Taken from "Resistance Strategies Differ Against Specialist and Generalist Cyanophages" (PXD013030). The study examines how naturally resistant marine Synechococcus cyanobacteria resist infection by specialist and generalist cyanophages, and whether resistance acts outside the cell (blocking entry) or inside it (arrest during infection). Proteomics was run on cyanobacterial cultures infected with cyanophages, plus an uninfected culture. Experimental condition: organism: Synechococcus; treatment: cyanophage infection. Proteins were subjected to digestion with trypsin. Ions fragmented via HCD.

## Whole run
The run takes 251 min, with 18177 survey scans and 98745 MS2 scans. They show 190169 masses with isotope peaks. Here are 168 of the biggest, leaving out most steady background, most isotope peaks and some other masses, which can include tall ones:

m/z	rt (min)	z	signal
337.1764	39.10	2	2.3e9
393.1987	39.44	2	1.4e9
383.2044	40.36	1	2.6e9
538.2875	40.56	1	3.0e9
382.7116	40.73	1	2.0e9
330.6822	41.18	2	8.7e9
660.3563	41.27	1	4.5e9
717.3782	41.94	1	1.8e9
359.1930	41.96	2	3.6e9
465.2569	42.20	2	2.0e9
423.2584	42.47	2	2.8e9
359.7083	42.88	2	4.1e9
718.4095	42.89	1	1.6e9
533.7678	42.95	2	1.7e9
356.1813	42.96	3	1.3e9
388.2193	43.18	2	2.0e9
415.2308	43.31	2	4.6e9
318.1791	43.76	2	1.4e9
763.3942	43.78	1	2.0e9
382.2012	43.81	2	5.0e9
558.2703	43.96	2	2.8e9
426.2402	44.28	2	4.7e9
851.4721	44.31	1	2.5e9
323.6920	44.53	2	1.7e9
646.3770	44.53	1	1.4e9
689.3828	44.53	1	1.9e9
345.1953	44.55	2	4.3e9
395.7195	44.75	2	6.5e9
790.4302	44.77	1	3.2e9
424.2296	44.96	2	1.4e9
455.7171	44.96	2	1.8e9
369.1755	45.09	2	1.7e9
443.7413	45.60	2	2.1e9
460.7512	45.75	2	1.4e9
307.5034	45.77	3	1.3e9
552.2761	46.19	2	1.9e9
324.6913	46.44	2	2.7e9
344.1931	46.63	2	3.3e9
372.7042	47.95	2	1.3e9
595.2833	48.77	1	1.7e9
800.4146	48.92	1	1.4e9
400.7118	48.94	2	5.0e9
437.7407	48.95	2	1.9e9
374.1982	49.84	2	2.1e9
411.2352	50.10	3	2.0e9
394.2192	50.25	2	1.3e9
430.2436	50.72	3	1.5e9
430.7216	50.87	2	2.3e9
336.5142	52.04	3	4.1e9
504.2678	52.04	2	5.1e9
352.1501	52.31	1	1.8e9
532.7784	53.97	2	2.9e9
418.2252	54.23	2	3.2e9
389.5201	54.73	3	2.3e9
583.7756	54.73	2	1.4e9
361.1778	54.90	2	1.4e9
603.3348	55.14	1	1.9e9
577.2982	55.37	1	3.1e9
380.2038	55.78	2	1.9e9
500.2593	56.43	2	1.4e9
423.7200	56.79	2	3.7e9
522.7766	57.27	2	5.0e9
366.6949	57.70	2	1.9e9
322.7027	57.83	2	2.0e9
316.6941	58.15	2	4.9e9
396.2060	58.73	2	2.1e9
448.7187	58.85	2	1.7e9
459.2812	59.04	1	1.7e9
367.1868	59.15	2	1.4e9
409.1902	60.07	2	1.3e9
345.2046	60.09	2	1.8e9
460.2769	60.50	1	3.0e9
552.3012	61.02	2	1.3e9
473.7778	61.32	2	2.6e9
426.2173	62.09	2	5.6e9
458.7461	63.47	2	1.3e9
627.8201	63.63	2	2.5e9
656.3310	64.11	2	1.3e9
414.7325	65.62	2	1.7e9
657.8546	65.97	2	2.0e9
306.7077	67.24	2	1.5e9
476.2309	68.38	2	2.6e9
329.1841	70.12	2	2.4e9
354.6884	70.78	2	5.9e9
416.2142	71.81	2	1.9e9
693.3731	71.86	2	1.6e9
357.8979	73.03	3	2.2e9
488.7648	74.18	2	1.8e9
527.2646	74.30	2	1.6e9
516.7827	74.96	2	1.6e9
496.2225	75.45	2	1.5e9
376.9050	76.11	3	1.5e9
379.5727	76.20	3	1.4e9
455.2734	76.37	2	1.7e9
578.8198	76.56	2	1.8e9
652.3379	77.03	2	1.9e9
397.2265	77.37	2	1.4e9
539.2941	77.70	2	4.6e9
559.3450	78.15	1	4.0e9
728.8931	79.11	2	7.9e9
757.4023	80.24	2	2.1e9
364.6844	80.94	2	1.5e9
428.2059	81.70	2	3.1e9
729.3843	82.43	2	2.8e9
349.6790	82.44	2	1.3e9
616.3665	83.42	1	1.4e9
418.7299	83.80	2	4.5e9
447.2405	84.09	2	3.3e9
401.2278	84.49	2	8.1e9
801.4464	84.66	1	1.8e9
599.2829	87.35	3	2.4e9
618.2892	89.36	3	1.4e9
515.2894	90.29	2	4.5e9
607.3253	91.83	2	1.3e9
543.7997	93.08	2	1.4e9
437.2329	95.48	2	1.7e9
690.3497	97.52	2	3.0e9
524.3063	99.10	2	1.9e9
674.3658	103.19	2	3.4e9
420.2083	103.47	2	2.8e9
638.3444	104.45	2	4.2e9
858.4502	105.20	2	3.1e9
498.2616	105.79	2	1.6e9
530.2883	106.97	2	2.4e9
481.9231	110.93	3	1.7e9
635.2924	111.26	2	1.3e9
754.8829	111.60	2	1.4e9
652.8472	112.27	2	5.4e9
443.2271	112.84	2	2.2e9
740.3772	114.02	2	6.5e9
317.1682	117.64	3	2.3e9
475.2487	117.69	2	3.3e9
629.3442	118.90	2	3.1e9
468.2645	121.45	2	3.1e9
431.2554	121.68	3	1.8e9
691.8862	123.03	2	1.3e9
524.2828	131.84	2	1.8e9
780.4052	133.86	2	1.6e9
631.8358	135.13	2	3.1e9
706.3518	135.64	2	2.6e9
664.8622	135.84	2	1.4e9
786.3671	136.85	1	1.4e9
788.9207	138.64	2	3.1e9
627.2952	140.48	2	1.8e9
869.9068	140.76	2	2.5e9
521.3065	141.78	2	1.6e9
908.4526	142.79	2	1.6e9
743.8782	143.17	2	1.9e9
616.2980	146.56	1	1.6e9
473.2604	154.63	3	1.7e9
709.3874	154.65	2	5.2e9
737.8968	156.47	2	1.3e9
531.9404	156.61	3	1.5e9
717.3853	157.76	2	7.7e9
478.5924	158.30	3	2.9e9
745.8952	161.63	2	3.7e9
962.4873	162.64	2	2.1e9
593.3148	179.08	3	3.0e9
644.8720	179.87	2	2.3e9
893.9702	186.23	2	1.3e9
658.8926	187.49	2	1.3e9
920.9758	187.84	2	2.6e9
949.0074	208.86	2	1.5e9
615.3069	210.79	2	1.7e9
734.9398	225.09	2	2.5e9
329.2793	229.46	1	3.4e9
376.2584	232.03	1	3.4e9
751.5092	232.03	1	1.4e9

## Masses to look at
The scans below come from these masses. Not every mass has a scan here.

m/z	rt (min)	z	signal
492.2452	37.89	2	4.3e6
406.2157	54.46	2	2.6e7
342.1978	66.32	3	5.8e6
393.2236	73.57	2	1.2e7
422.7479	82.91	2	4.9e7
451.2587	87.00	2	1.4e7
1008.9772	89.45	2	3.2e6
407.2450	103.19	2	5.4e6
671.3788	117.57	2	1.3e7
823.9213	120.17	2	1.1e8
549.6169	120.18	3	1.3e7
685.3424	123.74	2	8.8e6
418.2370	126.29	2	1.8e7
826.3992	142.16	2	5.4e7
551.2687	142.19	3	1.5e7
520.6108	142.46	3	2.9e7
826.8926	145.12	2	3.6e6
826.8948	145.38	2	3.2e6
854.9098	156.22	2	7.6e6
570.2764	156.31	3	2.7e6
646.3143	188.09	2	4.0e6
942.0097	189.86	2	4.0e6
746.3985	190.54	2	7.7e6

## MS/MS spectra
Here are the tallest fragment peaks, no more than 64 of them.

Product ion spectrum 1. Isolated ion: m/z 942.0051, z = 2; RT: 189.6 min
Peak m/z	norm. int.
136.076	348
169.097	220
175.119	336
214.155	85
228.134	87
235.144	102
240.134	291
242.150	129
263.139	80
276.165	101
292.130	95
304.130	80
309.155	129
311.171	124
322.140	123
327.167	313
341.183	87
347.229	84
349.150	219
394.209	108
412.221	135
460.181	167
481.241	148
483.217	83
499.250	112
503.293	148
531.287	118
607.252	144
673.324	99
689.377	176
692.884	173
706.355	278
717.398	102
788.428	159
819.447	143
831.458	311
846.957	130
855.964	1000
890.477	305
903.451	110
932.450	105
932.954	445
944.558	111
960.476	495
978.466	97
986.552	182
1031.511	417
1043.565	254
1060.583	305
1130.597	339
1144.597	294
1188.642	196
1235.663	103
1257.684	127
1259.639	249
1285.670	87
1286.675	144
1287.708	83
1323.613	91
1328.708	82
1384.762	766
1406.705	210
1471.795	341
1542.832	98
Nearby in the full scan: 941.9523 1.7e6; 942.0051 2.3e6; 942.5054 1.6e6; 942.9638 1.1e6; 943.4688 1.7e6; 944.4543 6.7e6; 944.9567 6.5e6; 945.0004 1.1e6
Match: TAPAASPVQGIALGMIETR (very strong, 99%)
Interpreted peaks: {"855.964": "y17++", "1384.762": "y13", "1471.795": "y14", "175.119": "y1", "327.167": "internal-PAAS", "890.477": "y8", "1060.583": "y10", "240.134": "internal-APA", "706.355": "y6", "1043.565": "y10-NH3", "169.097": "internal-AP", "1188.642": "y11", "692.884": "y13++", "481.241": "b6-H2O", "819.447": "y7", "412.221": "b5", "846.957": "y17-H2O++", "242.150": "a3", "311.171": "internal-APAA", "499.250": "b6", "394.209": "b5-H2O", "276.165": "y2", "1542.832": "y15", "228.134": "internal-VQ", "341.183": "b4", "1287.708": "y12"}

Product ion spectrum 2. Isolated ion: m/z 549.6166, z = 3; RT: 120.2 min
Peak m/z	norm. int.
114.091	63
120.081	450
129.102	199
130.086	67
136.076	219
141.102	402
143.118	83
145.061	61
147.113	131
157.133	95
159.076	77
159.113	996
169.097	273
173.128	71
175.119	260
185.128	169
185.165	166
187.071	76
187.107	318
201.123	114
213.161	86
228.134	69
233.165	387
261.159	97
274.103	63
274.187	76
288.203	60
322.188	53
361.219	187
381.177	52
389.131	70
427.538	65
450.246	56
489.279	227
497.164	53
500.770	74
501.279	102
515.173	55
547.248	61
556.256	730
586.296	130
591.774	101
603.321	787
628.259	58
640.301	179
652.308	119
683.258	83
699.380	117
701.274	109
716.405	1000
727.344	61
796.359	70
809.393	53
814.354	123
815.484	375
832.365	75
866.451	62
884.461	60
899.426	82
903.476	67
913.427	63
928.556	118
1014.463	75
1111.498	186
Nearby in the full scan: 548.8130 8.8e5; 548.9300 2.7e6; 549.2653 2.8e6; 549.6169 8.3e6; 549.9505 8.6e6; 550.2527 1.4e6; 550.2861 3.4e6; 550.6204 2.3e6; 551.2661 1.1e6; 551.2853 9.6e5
Match: SVSGEDGSLVLNQSVR (very strong, 99%)
Interpreted peaks: {"716.405": "y6", "159.113": "a2", "603.321": "y5", "187.107": "b2", "169.097": "b2-H2O", "175.119": "y1", "489.279": "y4", "361.219": "y3", "185.165": "internal-LV-CO", "586.296": "y5-NH3", "814.354": "b9-H2O", "928.556": "y8", "699.380": "y6-NH3", "201.123": "internal-SL", "701.274": "b8-H2O", "213.161": "internal-LV", "159.076": "internal-GE-CO", "187.071": "internal-GE", "274.187": "y2", "832.365": "b9", "173.128": "internal-SL-CO", "389.131": "internal-SGED", "228.134": "internal-LN", "274.103": "internal-SGE", "913.427": "b10-H2O", "145.061": "internal-SG"}

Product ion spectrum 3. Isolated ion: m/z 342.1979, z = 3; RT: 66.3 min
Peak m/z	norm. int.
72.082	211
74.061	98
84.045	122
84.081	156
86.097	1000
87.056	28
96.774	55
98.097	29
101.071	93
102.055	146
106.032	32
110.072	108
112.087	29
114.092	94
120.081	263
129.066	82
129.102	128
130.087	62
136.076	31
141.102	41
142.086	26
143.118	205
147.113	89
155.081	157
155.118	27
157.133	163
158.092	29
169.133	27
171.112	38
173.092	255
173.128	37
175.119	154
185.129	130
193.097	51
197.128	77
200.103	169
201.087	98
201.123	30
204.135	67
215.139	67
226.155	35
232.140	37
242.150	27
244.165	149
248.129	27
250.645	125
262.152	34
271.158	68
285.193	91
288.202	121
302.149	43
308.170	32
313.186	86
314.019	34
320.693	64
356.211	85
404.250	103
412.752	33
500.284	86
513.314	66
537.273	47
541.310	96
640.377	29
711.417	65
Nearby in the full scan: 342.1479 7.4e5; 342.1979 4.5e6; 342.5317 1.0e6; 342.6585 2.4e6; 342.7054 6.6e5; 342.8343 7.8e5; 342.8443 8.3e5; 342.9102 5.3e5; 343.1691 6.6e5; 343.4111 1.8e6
Match: AEIAVH(+57.02)SLK (very weak, 30%)
Interpreted peaks: {"86.097": "imm(L/I)", "173.092": "a2", "72.082": "imm(V)", "84.081": "imm(K-NH3)", "102.055": "imm(E)", "129.102": "y1-H2O", "84.045": "imm(E-H2O)", "110.072": "imm(H)", "201.087": "b2", "74.061": "y1++", "541.310": "y4", "147.113": "y1", "356.211": "y6++", "271.158": "y4++", "711.417": "y6", "320.693": "y5++", "130.087": "y1-NH3", "262.152": "y4-H2O++", "412.752": "y7++", "640.377": "y5"}

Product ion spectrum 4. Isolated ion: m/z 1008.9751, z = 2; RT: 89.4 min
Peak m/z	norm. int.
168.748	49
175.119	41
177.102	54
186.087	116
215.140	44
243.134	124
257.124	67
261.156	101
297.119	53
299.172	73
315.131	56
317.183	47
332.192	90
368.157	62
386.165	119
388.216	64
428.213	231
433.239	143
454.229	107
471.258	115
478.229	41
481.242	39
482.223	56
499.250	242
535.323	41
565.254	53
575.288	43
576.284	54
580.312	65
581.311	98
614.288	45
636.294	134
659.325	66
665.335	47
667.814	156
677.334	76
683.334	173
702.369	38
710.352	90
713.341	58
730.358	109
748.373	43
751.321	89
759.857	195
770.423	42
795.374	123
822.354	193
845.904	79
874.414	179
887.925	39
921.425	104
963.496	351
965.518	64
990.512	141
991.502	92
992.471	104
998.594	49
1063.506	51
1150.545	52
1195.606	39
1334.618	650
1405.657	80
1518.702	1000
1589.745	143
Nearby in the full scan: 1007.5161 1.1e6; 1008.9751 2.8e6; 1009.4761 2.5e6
Match: LEGQAP(+15.99)APSSAAVADASSSER (strong, 90%)
Interpreted peaks: {"1518.702": "y16", "1334.618": "y14", "499.250": "b5", "428.213": "b4", "759.857": "y16++", "822.354": "y8", "683.334": "b7", "667.814": "y14++", "1589.745": "y17", "636.294": "y6", "243.134": "b2", "795.374": "y17++", "386.165": "internal-EGQA", "186.087": "internal-GQ", "471.258": "a5", "992.471": "y10", "921.425": "y9", "751.321": "y7", "1405.657": "y15", "257.124": "internal-GQA", "482.223": "b5-NH3", "315.131": "internal-EGQ", "297.119": "internal-EGQ-H2O", "565.254": "y5", "1150.545": "y12", "1063.506": "y11", "665.335": "b7-H2O", "215.140": "a2", "478.229": "y4", "175.119": "y1", "481.242": "b5-H2O", "887.925": "y19++", "1195.606": "b13"}

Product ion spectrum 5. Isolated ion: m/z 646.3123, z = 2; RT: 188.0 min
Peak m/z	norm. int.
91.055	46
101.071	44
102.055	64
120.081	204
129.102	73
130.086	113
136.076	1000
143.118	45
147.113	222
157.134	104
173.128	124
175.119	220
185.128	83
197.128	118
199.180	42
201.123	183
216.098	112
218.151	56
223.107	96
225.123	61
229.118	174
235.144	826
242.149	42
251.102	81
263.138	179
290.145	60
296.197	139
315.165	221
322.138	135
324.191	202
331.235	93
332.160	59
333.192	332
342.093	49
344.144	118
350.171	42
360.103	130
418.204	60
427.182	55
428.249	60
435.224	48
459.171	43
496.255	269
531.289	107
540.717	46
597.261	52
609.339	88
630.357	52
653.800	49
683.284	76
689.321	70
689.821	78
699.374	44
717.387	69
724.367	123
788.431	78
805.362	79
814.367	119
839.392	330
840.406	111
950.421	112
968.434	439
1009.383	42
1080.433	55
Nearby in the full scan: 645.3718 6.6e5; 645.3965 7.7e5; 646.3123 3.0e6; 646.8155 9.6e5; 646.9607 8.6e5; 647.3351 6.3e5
Match: (-17.03)-QLVEDDIYWK (very strong, 99%)
Interpreted peaks: {"136.076": "imm(Y)", "968.434": "y7", "333.192": "y2", "839.392": "y6", "496.255": "y3", "147.113": "y1", "324.191": "b3", "201.123": "internal-VE-CO", "229.118": "internal-VE", "296.197": "a3", "360.103": "internal-EDD", "724.367": "y5", "344.144": "internal-VED", "197.128": "a2", "130.086": "y1-NH3", "950.421": "y7-H2O", "609.339": "y4", "683.284": "b6", "129.102": "y1-H2O", "102.055": "imm(E)", "225.123": "b2", "342.093": "internal-EDD-H2O", "435.224": "b4-H2O", "101.071": "imm(Q)", "459.171": "internal-VEDD"}

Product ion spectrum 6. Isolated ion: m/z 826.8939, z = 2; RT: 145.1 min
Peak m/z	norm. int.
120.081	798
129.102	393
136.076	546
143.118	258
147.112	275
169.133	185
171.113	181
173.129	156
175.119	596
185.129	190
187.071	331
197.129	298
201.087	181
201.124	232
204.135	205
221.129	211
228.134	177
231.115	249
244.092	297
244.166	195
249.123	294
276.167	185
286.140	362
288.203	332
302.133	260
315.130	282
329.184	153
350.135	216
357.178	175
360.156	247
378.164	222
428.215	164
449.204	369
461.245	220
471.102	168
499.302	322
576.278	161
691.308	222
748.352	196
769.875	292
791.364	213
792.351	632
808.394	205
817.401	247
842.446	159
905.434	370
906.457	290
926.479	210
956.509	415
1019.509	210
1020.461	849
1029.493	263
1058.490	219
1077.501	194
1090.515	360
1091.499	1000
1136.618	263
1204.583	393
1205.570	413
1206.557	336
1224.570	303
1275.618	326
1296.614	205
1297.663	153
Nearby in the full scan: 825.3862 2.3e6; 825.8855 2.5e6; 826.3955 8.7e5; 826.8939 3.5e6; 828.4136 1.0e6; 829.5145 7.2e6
Match: FTEALADITN(+0.98)DANTR (very strong, 98%)
Interpreted peaks: {"1091.499": "y10", "1020.461": "y9", "120.081": "imm(F)", "792.351": "y7", "175.119": "y1", "1204.583": "y11", "905.434": "y8", "449.204": "b4", "187.071": "internal-AD", "1275.618": "y12", "249.123": "b2", "302.133": "internal-TEA", "231.115": "b2-H2O", "360.156": "b3-H2O", "691.308": "y6", "378.164": "b3", "461.245": "y4", "221.129": "a2", "748.352": "b7", "185.129": "internal-AL", "276.167": "y2", "201.087": "internal-EA", "576.278": "y5"}

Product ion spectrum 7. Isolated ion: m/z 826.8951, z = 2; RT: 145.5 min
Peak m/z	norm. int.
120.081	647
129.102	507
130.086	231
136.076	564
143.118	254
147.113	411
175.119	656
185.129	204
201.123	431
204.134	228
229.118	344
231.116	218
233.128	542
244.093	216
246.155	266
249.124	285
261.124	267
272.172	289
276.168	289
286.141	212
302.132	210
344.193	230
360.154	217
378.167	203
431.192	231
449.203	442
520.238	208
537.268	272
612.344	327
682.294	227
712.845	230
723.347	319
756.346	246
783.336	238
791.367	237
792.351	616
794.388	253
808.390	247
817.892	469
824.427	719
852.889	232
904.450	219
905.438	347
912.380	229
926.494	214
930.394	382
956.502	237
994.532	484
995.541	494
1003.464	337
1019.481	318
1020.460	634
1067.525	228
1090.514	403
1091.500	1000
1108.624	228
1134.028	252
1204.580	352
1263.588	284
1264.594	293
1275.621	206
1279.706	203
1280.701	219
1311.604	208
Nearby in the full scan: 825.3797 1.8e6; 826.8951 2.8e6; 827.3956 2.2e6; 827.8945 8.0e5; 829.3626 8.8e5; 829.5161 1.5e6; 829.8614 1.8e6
The same precursor as scan 6 and at about the same time. A modification may sit on another residue here, which would move the fragments between the two sites. The peaks in common include scan 6's y1, y2, y7, y8, y9, y10, y11 and y12.
Match: FTEALADITNDAN(+0.98)TR (weak, 55%); else FTEALADITN(+0.98)DANTR (very weak, 35%)
Interpreted peaks, assuming the first: {"1091.500": "y10", "175.119": "y1", "120.081": "imm(F)", "1020.460": "y9", "792.351": "y7", "817.892": "precursor-H2O++", "449.203": "b4", "1204.580": "y11", "905.438": "y8", "276.168": "y2", "249.124": "b2", "431.192": "b4-H2O", "231.116": "b2-H2O", "360.154": "b3-H2O", "1275.621": "y12", "378.167": "b3"}

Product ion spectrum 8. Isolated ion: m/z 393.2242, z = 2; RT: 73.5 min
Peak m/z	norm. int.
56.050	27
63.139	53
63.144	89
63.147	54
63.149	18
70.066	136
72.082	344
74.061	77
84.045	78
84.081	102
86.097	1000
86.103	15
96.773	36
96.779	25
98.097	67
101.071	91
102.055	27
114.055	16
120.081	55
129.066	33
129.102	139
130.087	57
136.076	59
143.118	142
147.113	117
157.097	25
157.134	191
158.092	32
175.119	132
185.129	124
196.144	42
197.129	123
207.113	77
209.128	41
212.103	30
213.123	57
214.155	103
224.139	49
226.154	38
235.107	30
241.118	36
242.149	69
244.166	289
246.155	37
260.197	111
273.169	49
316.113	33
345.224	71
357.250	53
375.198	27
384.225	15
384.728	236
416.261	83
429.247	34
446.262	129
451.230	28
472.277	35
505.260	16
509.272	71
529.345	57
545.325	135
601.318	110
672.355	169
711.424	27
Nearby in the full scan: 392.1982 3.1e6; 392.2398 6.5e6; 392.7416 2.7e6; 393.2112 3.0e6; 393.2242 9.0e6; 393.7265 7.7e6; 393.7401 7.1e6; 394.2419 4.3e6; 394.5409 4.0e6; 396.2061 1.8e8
Match: LAEDLPK (very strong, 99%)
Interpreted peaks: {"86.097": "imm(L/I)", "244.166": "y2", "157.134": "a2", "672.355": "y6", "129.102": "y1-H2O", "70.066": "imm(P)", "185.129": "b2", "147.113": "y1", "601.318": "y5", "84.081": "imm(K-NH3)", "84.045": "imm(E-H2O)", "130.087": "y1-NH3", "357.250": "y3", "226.154": "y2-H2O", "472.277": "y4", "316.113": "internal-AED", "102.055": "imm(E)"}

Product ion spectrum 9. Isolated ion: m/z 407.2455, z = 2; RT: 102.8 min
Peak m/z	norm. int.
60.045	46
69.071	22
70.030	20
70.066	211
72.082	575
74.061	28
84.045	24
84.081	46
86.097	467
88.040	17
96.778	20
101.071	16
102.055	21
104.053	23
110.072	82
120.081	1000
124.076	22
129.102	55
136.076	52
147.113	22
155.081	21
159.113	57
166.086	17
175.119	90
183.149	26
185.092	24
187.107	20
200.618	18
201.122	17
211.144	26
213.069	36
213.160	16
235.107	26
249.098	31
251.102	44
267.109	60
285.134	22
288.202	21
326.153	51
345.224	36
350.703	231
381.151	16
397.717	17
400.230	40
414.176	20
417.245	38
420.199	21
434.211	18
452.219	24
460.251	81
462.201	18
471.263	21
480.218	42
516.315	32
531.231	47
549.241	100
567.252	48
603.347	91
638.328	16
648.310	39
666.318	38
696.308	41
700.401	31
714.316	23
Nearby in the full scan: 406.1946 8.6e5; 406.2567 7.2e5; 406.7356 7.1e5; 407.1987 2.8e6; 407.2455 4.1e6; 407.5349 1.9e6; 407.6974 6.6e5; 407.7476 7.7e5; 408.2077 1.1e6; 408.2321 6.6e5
Match: LPSVLER (weak, 60%)
Interpreted peaks: {"72.082": "imm(V)", "86.097": "imm(L/I)", "350.703": "y6++", "70.066": "imm(P)", "603.347": "y5", "175.119": "y1", "159.113": "internal-SV-CO", "60.045": "imm(S)", "417.245": "y3", "516.315": "y4", "700.401": "y6", "211.144": "b2", "183.149": "a2", "185.092": "internal-PS", "84.045": "imm(E-H2O)", "102.055": "imm(E)", "187.107": "internal-SV", "213.160": "internal-VL"}

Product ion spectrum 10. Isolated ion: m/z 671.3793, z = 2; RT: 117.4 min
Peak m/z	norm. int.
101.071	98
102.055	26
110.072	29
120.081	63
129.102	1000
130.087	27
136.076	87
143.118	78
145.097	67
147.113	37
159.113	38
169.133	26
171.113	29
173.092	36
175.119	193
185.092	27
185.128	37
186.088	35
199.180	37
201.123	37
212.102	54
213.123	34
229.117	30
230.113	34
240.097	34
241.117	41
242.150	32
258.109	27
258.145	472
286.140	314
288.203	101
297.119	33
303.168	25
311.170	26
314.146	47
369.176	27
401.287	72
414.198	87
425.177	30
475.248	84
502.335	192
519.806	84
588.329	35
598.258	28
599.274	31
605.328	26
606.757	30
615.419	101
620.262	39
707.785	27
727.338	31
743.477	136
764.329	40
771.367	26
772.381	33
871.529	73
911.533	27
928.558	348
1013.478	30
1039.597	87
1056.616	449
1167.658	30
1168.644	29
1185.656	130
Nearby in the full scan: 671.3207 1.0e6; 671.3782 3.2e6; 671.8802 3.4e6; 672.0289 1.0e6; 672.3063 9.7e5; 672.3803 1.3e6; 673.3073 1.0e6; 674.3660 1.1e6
Match: (+57.02)-VEQGQQITLLR (strong, 85%)
Interpreted peaks: {"129.102": "a1", "258.145": "a2", "1056.616": "y9", "928.558": "y8", "286.140": "b2", "175.119": "y1", "502.335": "y4", "743.477": "y6", "1185.656": "y10", "288.203": "y2", "615.419": "y5", "101.071": "imm(Q)", "1039.597": "y9-NH3", "414.198": "b3", "519.806": "y9-H2O++", "871.529": "y7", "401.287": "y3", "314.146": "internal-QGQ", "186.088": "internal-QG", "230.113": "internal-EQ-CO", "240.097": "internal-EQ-H2O", "242.150": "internal-QI", "727.338": "b6", "599.274": "b5", "258.109": "internal-EQ", "911.533": "y8-NH3", "102.055": "imm(E)"}

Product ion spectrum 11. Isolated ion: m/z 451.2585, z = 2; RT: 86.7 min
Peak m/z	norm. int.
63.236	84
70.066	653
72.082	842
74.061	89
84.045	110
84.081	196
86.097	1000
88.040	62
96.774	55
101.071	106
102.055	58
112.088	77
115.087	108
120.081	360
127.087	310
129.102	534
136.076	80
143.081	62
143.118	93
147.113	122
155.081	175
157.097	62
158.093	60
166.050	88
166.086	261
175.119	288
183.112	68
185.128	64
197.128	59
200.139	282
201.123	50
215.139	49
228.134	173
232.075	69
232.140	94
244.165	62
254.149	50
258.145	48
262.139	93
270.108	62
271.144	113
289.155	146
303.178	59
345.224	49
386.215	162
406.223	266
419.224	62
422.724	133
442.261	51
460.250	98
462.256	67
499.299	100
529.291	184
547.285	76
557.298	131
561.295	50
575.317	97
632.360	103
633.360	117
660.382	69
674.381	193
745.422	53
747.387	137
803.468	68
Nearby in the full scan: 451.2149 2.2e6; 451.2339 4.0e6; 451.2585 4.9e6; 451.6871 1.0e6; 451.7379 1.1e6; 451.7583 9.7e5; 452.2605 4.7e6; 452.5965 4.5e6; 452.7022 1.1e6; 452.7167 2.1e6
Match: (+57.02)-VALITDGR (weak, 55%)
Interpreted peaks: {"86.097": "imm(L/I)", "72.082": "imm(V)", "129.102": "a1", "175.119": "y1", "200.139": "a2", "674.381": "y6", "228.134": "b2", "232.140": "y2", "74.061": "imm(T)", "112.088": "imm(R-NH3)", "157.097": "b1", "88.040": "imm(D)", "158.093": "y1-NH3", "745.422": "y7", "561.295": "y5"}

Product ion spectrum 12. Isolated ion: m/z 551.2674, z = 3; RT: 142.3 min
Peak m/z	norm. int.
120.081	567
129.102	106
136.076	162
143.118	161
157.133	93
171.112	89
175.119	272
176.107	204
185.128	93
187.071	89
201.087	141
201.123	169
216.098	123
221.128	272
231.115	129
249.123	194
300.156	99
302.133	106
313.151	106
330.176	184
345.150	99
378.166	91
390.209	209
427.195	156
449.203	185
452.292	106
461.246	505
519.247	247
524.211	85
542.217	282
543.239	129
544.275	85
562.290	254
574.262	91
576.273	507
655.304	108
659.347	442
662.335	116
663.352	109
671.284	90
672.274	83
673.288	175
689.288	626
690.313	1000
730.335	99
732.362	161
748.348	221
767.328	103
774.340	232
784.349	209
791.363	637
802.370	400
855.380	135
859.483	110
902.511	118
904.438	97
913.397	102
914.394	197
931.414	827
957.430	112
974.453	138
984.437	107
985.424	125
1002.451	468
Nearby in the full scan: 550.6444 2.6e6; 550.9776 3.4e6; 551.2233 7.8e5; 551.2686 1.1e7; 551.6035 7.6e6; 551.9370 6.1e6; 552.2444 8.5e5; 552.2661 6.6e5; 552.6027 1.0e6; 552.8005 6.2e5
Relative to scan 6, the neutral mass is about 0.99 Da lighter. Shared peaks include scan 6's b2, b3, b4, b7, y1, y4 and y5. Moved by the same mass: scan 6's y6 to 690.313, y7 to 791.363.
Match: FTEALADITNDANTR (very strong, 99%)
Interpreted peaks: {"690.313": "y6", "791.363": "y7", "120.081": "imm(F)", "576.273": "y5", "461.246": "y4", "1002.451": "y9-NH3", "221.128": "a2", "175.119": "y1", "562.290": "b5", "774.340": "y7-NH3", "748.348": "b7", "390.209": "y3", "249.123": "b2", "449.203": "b4", "673.288": "y6-NH3", "201.087": "internal-EA", "231.115": "b2-H2O", "216.098": "internal-TN", "302.133": "internal-TEA", "730.335": "b7-H2O", "300.156": "internal-LAD", "157.133": "internal-AL-CO", "185.128": "internal-AL", "378.166": "b3", "187.071": "internal-AD", "544.275": "b5-H2O"}

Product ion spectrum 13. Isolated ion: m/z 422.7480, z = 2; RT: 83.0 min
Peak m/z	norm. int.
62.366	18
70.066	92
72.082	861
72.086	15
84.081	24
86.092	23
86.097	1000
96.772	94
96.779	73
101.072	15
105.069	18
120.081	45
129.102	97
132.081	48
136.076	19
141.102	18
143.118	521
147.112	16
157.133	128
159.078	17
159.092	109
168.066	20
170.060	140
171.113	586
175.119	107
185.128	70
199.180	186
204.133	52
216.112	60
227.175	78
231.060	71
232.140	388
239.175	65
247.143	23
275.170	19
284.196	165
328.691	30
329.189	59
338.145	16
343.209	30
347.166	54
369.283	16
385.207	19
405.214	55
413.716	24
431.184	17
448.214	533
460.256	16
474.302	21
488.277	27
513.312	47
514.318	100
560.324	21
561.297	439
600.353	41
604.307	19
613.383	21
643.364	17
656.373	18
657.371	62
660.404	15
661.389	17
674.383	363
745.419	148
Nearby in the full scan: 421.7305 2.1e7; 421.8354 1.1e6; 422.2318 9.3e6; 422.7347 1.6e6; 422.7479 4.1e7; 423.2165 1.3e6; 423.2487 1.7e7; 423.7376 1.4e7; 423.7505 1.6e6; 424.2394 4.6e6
Match: VALITDGR (very strong, 99%)
Interpreted peaks: {"86.097": "imm(L/I)", "72.082": "imm(V)", "171.113": "b2", "448.214": "y4", "143.118": "a2", "561.297": "y5", "232.140": "y2", "674.383": "y6", "199.180": "internal-LI-CO", "284.196": "b3", "745.419": "y7", "157.133": "internal-AL-CO", "175.119": "y1", "227.175": "internal-LI", "185.128": "internal-AL", "347.166": "y3", "328.691": "y6-H2O++", "656.373": "y6-H2O", "431.184": "y4-NH3"}

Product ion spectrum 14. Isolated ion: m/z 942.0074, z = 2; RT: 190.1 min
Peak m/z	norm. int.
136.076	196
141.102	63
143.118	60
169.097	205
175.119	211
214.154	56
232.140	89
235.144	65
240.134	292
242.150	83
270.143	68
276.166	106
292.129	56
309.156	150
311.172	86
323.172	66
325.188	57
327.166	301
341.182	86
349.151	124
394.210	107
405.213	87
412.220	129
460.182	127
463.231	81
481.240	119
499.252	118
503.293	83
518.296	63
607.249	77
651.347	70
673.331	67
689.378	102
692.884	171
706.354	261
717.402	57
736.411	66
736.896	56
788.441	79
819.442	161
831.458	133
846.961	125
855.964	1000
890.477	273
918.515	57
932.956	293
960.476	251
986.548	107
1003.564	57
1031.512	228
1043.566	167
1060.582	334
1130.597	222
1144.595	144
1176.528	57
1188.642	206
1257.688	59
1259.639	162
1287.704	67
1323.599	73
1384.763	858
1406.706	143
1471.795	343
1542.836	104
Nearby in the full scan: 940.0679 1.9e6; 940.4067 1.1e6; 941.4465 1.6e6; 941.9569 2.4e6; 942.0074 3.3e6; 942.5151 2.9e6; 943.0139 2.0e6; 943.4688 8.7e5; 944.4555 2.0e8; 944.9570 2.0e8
The same precursor as scan 1 and at about the same time. Shared peaks include scan 1's y10, y11, y12, y13, y13++, y14, y15 and y17++.
Match: TAPAASPVQGIALGMIETR (very strong, 99%)
Interpreted peaks: {"855.964": "y17++", "1384.763": "y13", "1471.795": "y14", "1060.582": "y10", "327.166": "internal-PAAS", "240.134": "internal-APA", "890.477": "y8", "706.354": "y6", "175.119": "y1", "1188.642": "y11", "169.097": "internal-AP", "692.884": "y13++", "1043.566": "y10-NH3", "819.442": "y7", "412.220": "b5", "846.961": "y17-H2O++", "481.240": "b6-H2O", "499.252": "b6", "394.210": "b5-H2O", "276.166": "y2", "1542.836": "y15", "405.213": "y3", "311.172": "internal-APAA", "341.182": "b4", "242.150": "a3", "270.143": "b3", "1287.704": "y12", "323.172": "b4-H2O", "518.296": "y4", "141.102": "internal-AP-CO", "1003.564": "y9", "325.188": "internal-PVQ"}

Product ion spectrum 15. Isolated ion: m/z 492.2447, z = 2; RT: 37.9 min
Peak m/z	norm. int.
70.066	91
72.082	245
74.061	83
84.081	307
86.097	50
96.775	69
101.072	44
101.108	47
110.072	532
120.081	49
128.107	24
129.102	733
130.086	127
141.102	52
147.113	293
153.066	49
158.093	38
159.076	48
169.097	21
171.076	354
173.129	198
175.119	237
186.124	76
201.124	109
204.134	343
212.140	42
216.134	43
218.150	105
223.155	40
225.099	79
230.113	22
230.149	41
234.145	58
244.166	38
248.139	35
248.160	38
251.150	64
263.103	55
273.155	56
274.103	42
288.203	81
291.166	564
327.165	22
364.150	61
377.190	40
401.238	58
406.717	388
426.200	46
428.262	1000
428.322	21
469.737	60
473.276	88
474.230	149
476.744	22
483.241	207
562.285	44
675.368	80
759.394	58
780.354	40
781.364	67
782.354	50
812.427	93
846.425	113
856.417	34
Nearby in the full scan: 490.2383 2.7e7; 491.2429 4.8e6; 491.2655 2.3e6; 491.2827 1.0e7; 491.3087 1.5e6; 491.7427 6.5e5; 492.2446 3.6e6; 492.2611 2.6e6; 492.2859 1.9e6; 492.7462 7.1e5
Match: HSGRPGGM(+57.02)K (very weak, 35%)
Interpreted peaks: {"129.102": "y1-H2O", "110.072": "imm(H)", "84.081": "imm(K-NH3)", "147.113": "y1", "483.241": "precursor-H2O++", "130.086": "y1-NH3", "846.425": "y8", "70.066": "imm(P)", "225.099": "b2", "759.394": "y7", "101.108": "imm(K)"}

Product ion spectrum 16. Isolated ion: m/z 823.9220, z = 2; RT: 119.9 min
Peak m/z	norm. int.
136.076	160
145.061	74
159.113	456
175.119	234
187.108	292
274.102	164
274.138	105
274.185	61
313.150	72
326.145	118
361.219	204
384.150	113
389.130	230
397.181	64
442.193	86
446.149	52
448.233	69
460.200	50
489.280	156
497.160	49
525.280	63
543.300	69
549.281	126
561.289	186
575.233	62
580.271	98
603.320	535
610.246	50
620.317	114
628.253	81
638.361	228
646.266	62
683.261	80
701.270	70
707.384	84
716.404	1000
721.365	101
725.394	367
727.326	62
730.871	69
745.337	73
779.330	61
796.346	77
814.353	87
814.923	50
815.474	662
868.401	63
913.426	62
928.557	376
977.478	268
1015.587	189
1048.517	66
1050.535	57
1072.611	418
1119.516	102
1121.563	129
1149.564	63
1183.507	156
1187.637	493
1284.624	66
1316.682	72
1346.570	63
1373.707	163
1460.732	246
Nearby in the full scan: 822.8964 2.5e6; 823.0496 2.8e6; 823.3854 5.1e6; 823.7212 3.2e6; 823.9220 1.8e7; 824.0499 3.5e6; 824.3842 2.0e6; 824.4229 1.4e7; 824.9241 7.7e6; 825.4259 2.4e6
The same neutral mass as scan 2, in a different charge state and at about the same time. Recurring here: that scan's b2, y1, y2, y3, y4, y5, y6 and y8.
Match: SVSGEDGSLVLNQSVR (very strong, 99%)
Interpreted peaks: {"716.404": "y6", "815.474": "y7", "603.320": "y5", "1187.637": "y11", "159.113": "a2", "1072.611": "y10", "928.557": "y8", "187.108": "b2", "1460.732": "y14", "175.119": "y1", "389.130": "internal-SGED", "361.219": "y3", "1015.587": "y9", "274.102": "internal-SGE", "1373.707": "y13", "489.280": "y4", "274.138": "b3", "814.353": "b9-H2O", "442.193": "b5-H2O", "145.061": "internal-SG", "313.150": "b4-H2O", "1316.682": "y12", "701.270": "b8-H2O", "730.871": "y14++", "575.233": "b6", "913.426": "b10-H2O", "274.185": "y2", "460.200": "b5", "814.923": "precursor-H2O++"}

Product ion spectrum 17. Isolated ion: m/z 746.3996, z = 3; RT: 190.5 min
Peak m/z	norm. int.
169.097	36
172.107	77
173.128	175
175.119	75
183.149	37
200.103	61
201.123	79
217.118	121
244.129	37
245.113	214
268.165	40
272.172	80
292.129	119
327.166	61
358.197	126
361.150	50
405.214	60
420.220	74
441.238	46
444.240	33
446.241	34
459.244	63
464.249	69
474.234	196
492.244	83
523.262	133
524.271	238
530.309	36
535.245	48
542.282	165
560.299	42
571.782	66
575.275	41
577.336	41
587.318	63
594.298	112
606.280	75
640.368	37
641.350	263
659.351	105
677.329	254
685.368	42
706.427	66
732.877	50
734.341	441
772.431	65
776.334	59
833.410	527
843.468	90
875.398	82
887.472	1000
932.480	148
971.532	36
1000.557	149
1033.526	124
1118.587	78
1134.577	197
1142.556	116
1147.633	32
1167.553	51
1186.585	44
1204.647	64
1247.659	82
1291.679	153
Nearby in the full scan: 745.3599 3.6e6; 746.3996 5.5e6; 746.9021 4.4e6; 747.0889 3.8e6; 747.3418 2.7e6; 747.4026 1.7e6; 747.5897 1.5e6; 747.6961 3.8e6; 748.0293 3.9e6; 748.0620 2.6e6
Match: RPLPELPEADFQALEQQVR picked at isotope +1 (strong, 90%)
Interpreted peaks: {"659.351": "y5", "843.468": "y7", "1247.659": "b11-H2O", "1118.587": "b10", "175.119": "y1", "706.427": "b6", "772.431": "y6", "732.877": "b13++", "971.532": "y8", "530.309": "y4"}

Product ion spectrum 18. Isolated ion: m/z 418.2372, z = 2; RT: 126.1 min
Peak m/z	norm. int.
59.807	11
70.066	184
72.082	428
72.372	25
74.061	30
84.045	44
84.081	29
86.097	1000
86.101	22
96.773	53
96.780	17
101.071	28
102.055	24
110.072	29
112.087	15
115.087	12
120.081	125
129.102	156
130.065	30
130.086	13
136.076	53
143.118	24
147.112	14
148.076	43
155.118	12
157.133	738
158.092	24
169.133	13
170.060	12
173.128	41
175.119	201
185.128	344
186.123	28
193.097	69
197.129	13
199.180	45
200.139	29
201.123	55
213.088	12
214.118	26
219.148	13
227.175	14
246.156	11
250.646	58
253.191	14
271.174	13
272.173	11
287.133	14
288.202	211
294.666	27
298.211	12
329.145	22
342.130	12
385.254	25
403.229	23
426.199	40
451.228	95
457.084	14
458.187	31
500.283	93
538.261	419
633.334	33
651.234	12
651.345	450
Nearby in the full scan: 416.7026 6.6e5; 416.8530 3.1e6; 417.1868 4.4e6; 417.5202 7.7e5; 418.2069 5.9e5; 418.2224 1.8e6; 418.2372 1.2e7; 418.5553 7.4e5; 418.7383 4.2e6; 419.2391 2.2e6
Match: ALLSFER (very weak, 35%)
Interpreted peaks: {"86.097": "imm(L/I)", "157.133": "a2", "651.345": "y5", "538.261": "y4", "185.128": "b2", "175.119": "y1", "120.081": "imm(F)", "451.228": "y3", "201.123": "internal-LS", "199.180": "internal-LL-CO", "84.045": "imm(E-H2O)", "173.128": "internal-LS-CO", "633.334": "y5-H2O", "158.092": "y1-NH3", "102.055": "imm(E)", "112.087": "imm(R-NH3)", "287.133": "y2-NH3", "227.175": "internal-LL", "298.211": "b3"}

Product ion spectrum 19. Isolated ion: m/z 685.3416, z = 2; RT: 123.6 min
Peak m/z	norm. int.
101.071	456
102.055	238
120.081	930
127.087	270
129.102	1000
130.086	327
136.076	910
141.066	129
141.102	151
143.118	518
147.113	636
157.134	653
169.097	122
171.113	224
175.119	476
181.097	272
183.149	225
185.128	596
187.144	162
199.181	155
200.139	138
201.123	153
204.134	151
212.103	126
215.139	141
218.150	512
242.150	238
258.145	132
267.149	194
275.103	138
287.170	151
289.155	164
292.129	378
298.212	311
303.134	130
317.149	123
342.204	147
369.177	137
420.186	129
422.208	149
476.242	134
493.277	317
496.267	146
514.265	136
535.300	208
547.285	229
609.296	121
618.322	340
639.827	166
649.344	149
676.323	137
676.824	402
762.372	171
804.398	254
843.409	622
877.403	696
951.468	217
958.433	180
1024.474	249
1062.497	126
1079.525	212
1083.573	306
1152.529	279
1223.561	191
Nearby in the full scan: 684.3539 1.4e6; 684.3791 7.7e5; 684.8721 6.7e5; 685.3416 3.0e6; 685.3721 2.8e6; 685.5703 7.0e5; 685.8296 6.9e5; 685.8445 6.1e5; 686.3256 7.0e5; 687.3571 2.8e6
Match: RFELSEDFQAK (very strong, 99%)
Interpreted peaks: {"129.102": "y1-H2O", "120.081": "imm(F)", "877.403": "b7", "147.113": "y1", "218.150": "y2", "101.071": "imm(Q)", "676.824": "precursor-NH3++", "130.086": "y1-NH3", "493.277": "y4", "1152.529": "b9", "1024.474": "b8", "102.055": "imm(E)", "1223.561": "b10", "762.372": "b6", "201.123": "y2-NH3", "200.139": "y2-H2O", "369.177": "y6++"}

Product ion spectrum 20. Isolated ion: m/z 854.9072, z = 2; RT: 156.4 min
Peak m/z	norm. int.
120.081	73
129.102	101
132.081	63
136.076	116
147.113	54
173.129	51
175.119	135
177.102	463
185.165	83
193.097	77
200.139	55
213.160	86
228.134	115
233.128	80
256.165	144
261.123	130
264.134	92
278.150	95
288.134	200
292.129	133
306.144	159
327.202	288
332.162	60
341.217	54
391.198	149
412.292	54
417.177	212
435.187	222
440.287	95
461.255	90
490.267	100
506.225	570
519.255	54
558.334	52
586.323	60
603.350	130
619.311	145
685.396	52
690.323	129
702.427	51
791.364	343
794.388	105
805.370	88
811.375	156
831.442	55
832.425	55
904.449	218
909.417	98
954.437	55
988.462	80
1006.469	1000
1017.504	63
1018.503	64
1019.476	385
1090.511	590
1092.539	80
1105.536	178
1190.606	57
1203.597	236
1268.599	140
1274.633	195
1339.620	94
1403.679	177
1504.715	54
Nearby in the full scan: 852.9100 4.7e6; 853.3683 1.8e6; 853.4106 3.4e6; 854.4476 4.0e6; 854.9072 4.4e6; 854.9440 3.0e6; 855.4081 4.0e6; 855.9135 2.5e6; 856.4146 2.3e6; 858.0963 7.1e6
Against scan 12, this peptide measures about 57.02 Da heavier. Recurring here: that scan's y1, y6 and y7. Moved by the same mass: scan 12's b2 to 306.144, b3 to 435.187, b4 to 506.225, b5 to 619.311, b7 to 805.370.
Match: (+57.02)-FTEALADITNDANTR (strong, 85%)
Interpreted peaks: {"1090.511": "y10", "506.225": "b4", "177.102": "a1", "1019.476": "y9", "791.364": "y7", "1203.597": "y11", "435.187": "b3", "904.449": "y8", "417.177": "b3-H2O", "288.134": "b2-H2O", "1274.633": "y12", "1403.679": "y13", "306.144": "b2", "619.311": "b5", "256.165": "internal-ALA", "175.119": "y1", "690.323": "y6", "278.150": "a2", "805.370": "b7", "120.081": "imm(F)", "1504.715": "y14"}

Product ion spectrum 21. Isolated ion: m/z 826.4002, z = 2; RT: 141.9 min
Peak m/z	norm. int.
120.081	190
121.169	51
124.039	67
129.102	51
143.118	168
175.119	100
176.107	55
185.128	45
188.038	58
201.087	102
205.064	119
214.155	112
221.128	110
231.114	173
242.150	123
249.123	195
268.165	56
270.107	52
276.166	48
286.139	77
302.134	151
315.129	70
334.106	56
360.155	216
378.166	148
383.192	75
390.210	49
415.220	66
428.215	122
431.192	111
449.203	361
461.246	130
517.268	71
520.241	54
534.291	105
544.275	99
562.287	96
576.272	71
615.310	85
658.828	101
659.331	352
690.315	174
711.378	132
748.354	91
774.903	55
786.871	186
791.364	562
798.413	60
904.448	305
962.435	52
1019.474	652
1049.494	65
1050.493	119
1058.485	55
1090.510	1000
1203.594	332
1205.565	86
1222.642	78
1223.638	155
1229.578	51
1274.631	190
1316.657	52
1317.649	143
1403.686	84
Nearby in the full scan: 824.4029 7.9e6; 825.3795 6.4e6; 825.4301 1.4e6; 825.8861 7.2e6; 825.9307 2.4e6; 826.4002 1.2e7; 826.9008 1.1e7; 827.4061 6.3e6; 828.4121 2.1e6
The same neutral mass as scan 12, at another charge and at about the same time. Shared peaks include scan 12's b5, b7, y1, y3, y4, y5, y6 and y7.
Match: FTEALADITNDANTR (very strong, 99%)
Interpreted peaks: {"1090.510": "y10", "1019.474": "y9", "791.364": "y7", "449.203": "b4", "1203.594": "y11", "904.448": "y8", "360.155": "b3-H2O", "249.123": "b2", "120.081": "imm(F)", "1274.631": "y12", "690.315": "y6", "231.114": "b2-H2O", "302.134": "internal-TEA", "378.166": "b3", "461.246": "y4", "431.192": "b4-H2O", "221.128": "a2", "534.291": "a5", "201.087": "internal-EA", "175.119": "y1", "544.275": "b5-H2O", "562.287": "b5", "748.354": "b7", "615.310": "b6-H2O", "1403.686": "y13", "576.272": "y5", "415.220": "internal-TEAL", "390.210": "y3", "276.166": "y2", "185.128": "internal-AL"}

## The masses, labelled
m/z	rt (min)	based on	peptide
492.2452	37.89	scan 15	HSGRPGGM(+57.02)K (only a guess)
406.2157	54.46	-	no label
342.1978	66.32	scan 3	AEIAVH(+57.02)SLK (only a guess)
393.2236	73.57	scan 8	LAEDLPK
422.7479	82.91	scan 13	VALITDGR
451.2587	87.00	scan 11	(+57.02)-VALITDGR (uncertain)
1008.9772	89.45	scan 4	LEGQAP(+15.99)APSSAAVADASSSER
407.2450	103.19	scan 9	LPSVLER (uncertain)
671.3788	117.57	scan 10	(+57.02)-VEQGQQITLLR
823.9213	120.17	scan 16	SVSGEDGSLVLNQSVR
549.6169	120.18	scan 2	SVSGEDGSLVLNQSVR
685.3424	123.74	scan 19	RFELSEDFQAK
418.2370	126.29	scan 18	ALLSFER (only a guess)
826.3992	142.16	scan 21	FTEALADITNDANTR
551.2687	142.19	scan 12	FTEALADITNDANTR
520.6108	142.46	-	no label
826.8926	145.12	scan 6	FTEALADITN(+0.98)DANTR
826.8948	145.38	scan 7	FTEALADITNDAN(+0.98)TR (site uncertain)
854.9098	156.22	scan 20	(+57.02)-FTEALADITNDANTR
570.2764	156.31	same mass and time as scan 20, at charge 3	(+57.02)-FTEALADITNDANTR
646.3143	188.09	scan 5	(-17.03)-QLVEDDIYWK
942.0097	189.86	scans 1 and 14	TAPAASPVQGIALGMIETR
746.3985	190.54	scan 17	RPLPELPEADFQALEQQVR picked at isotope +1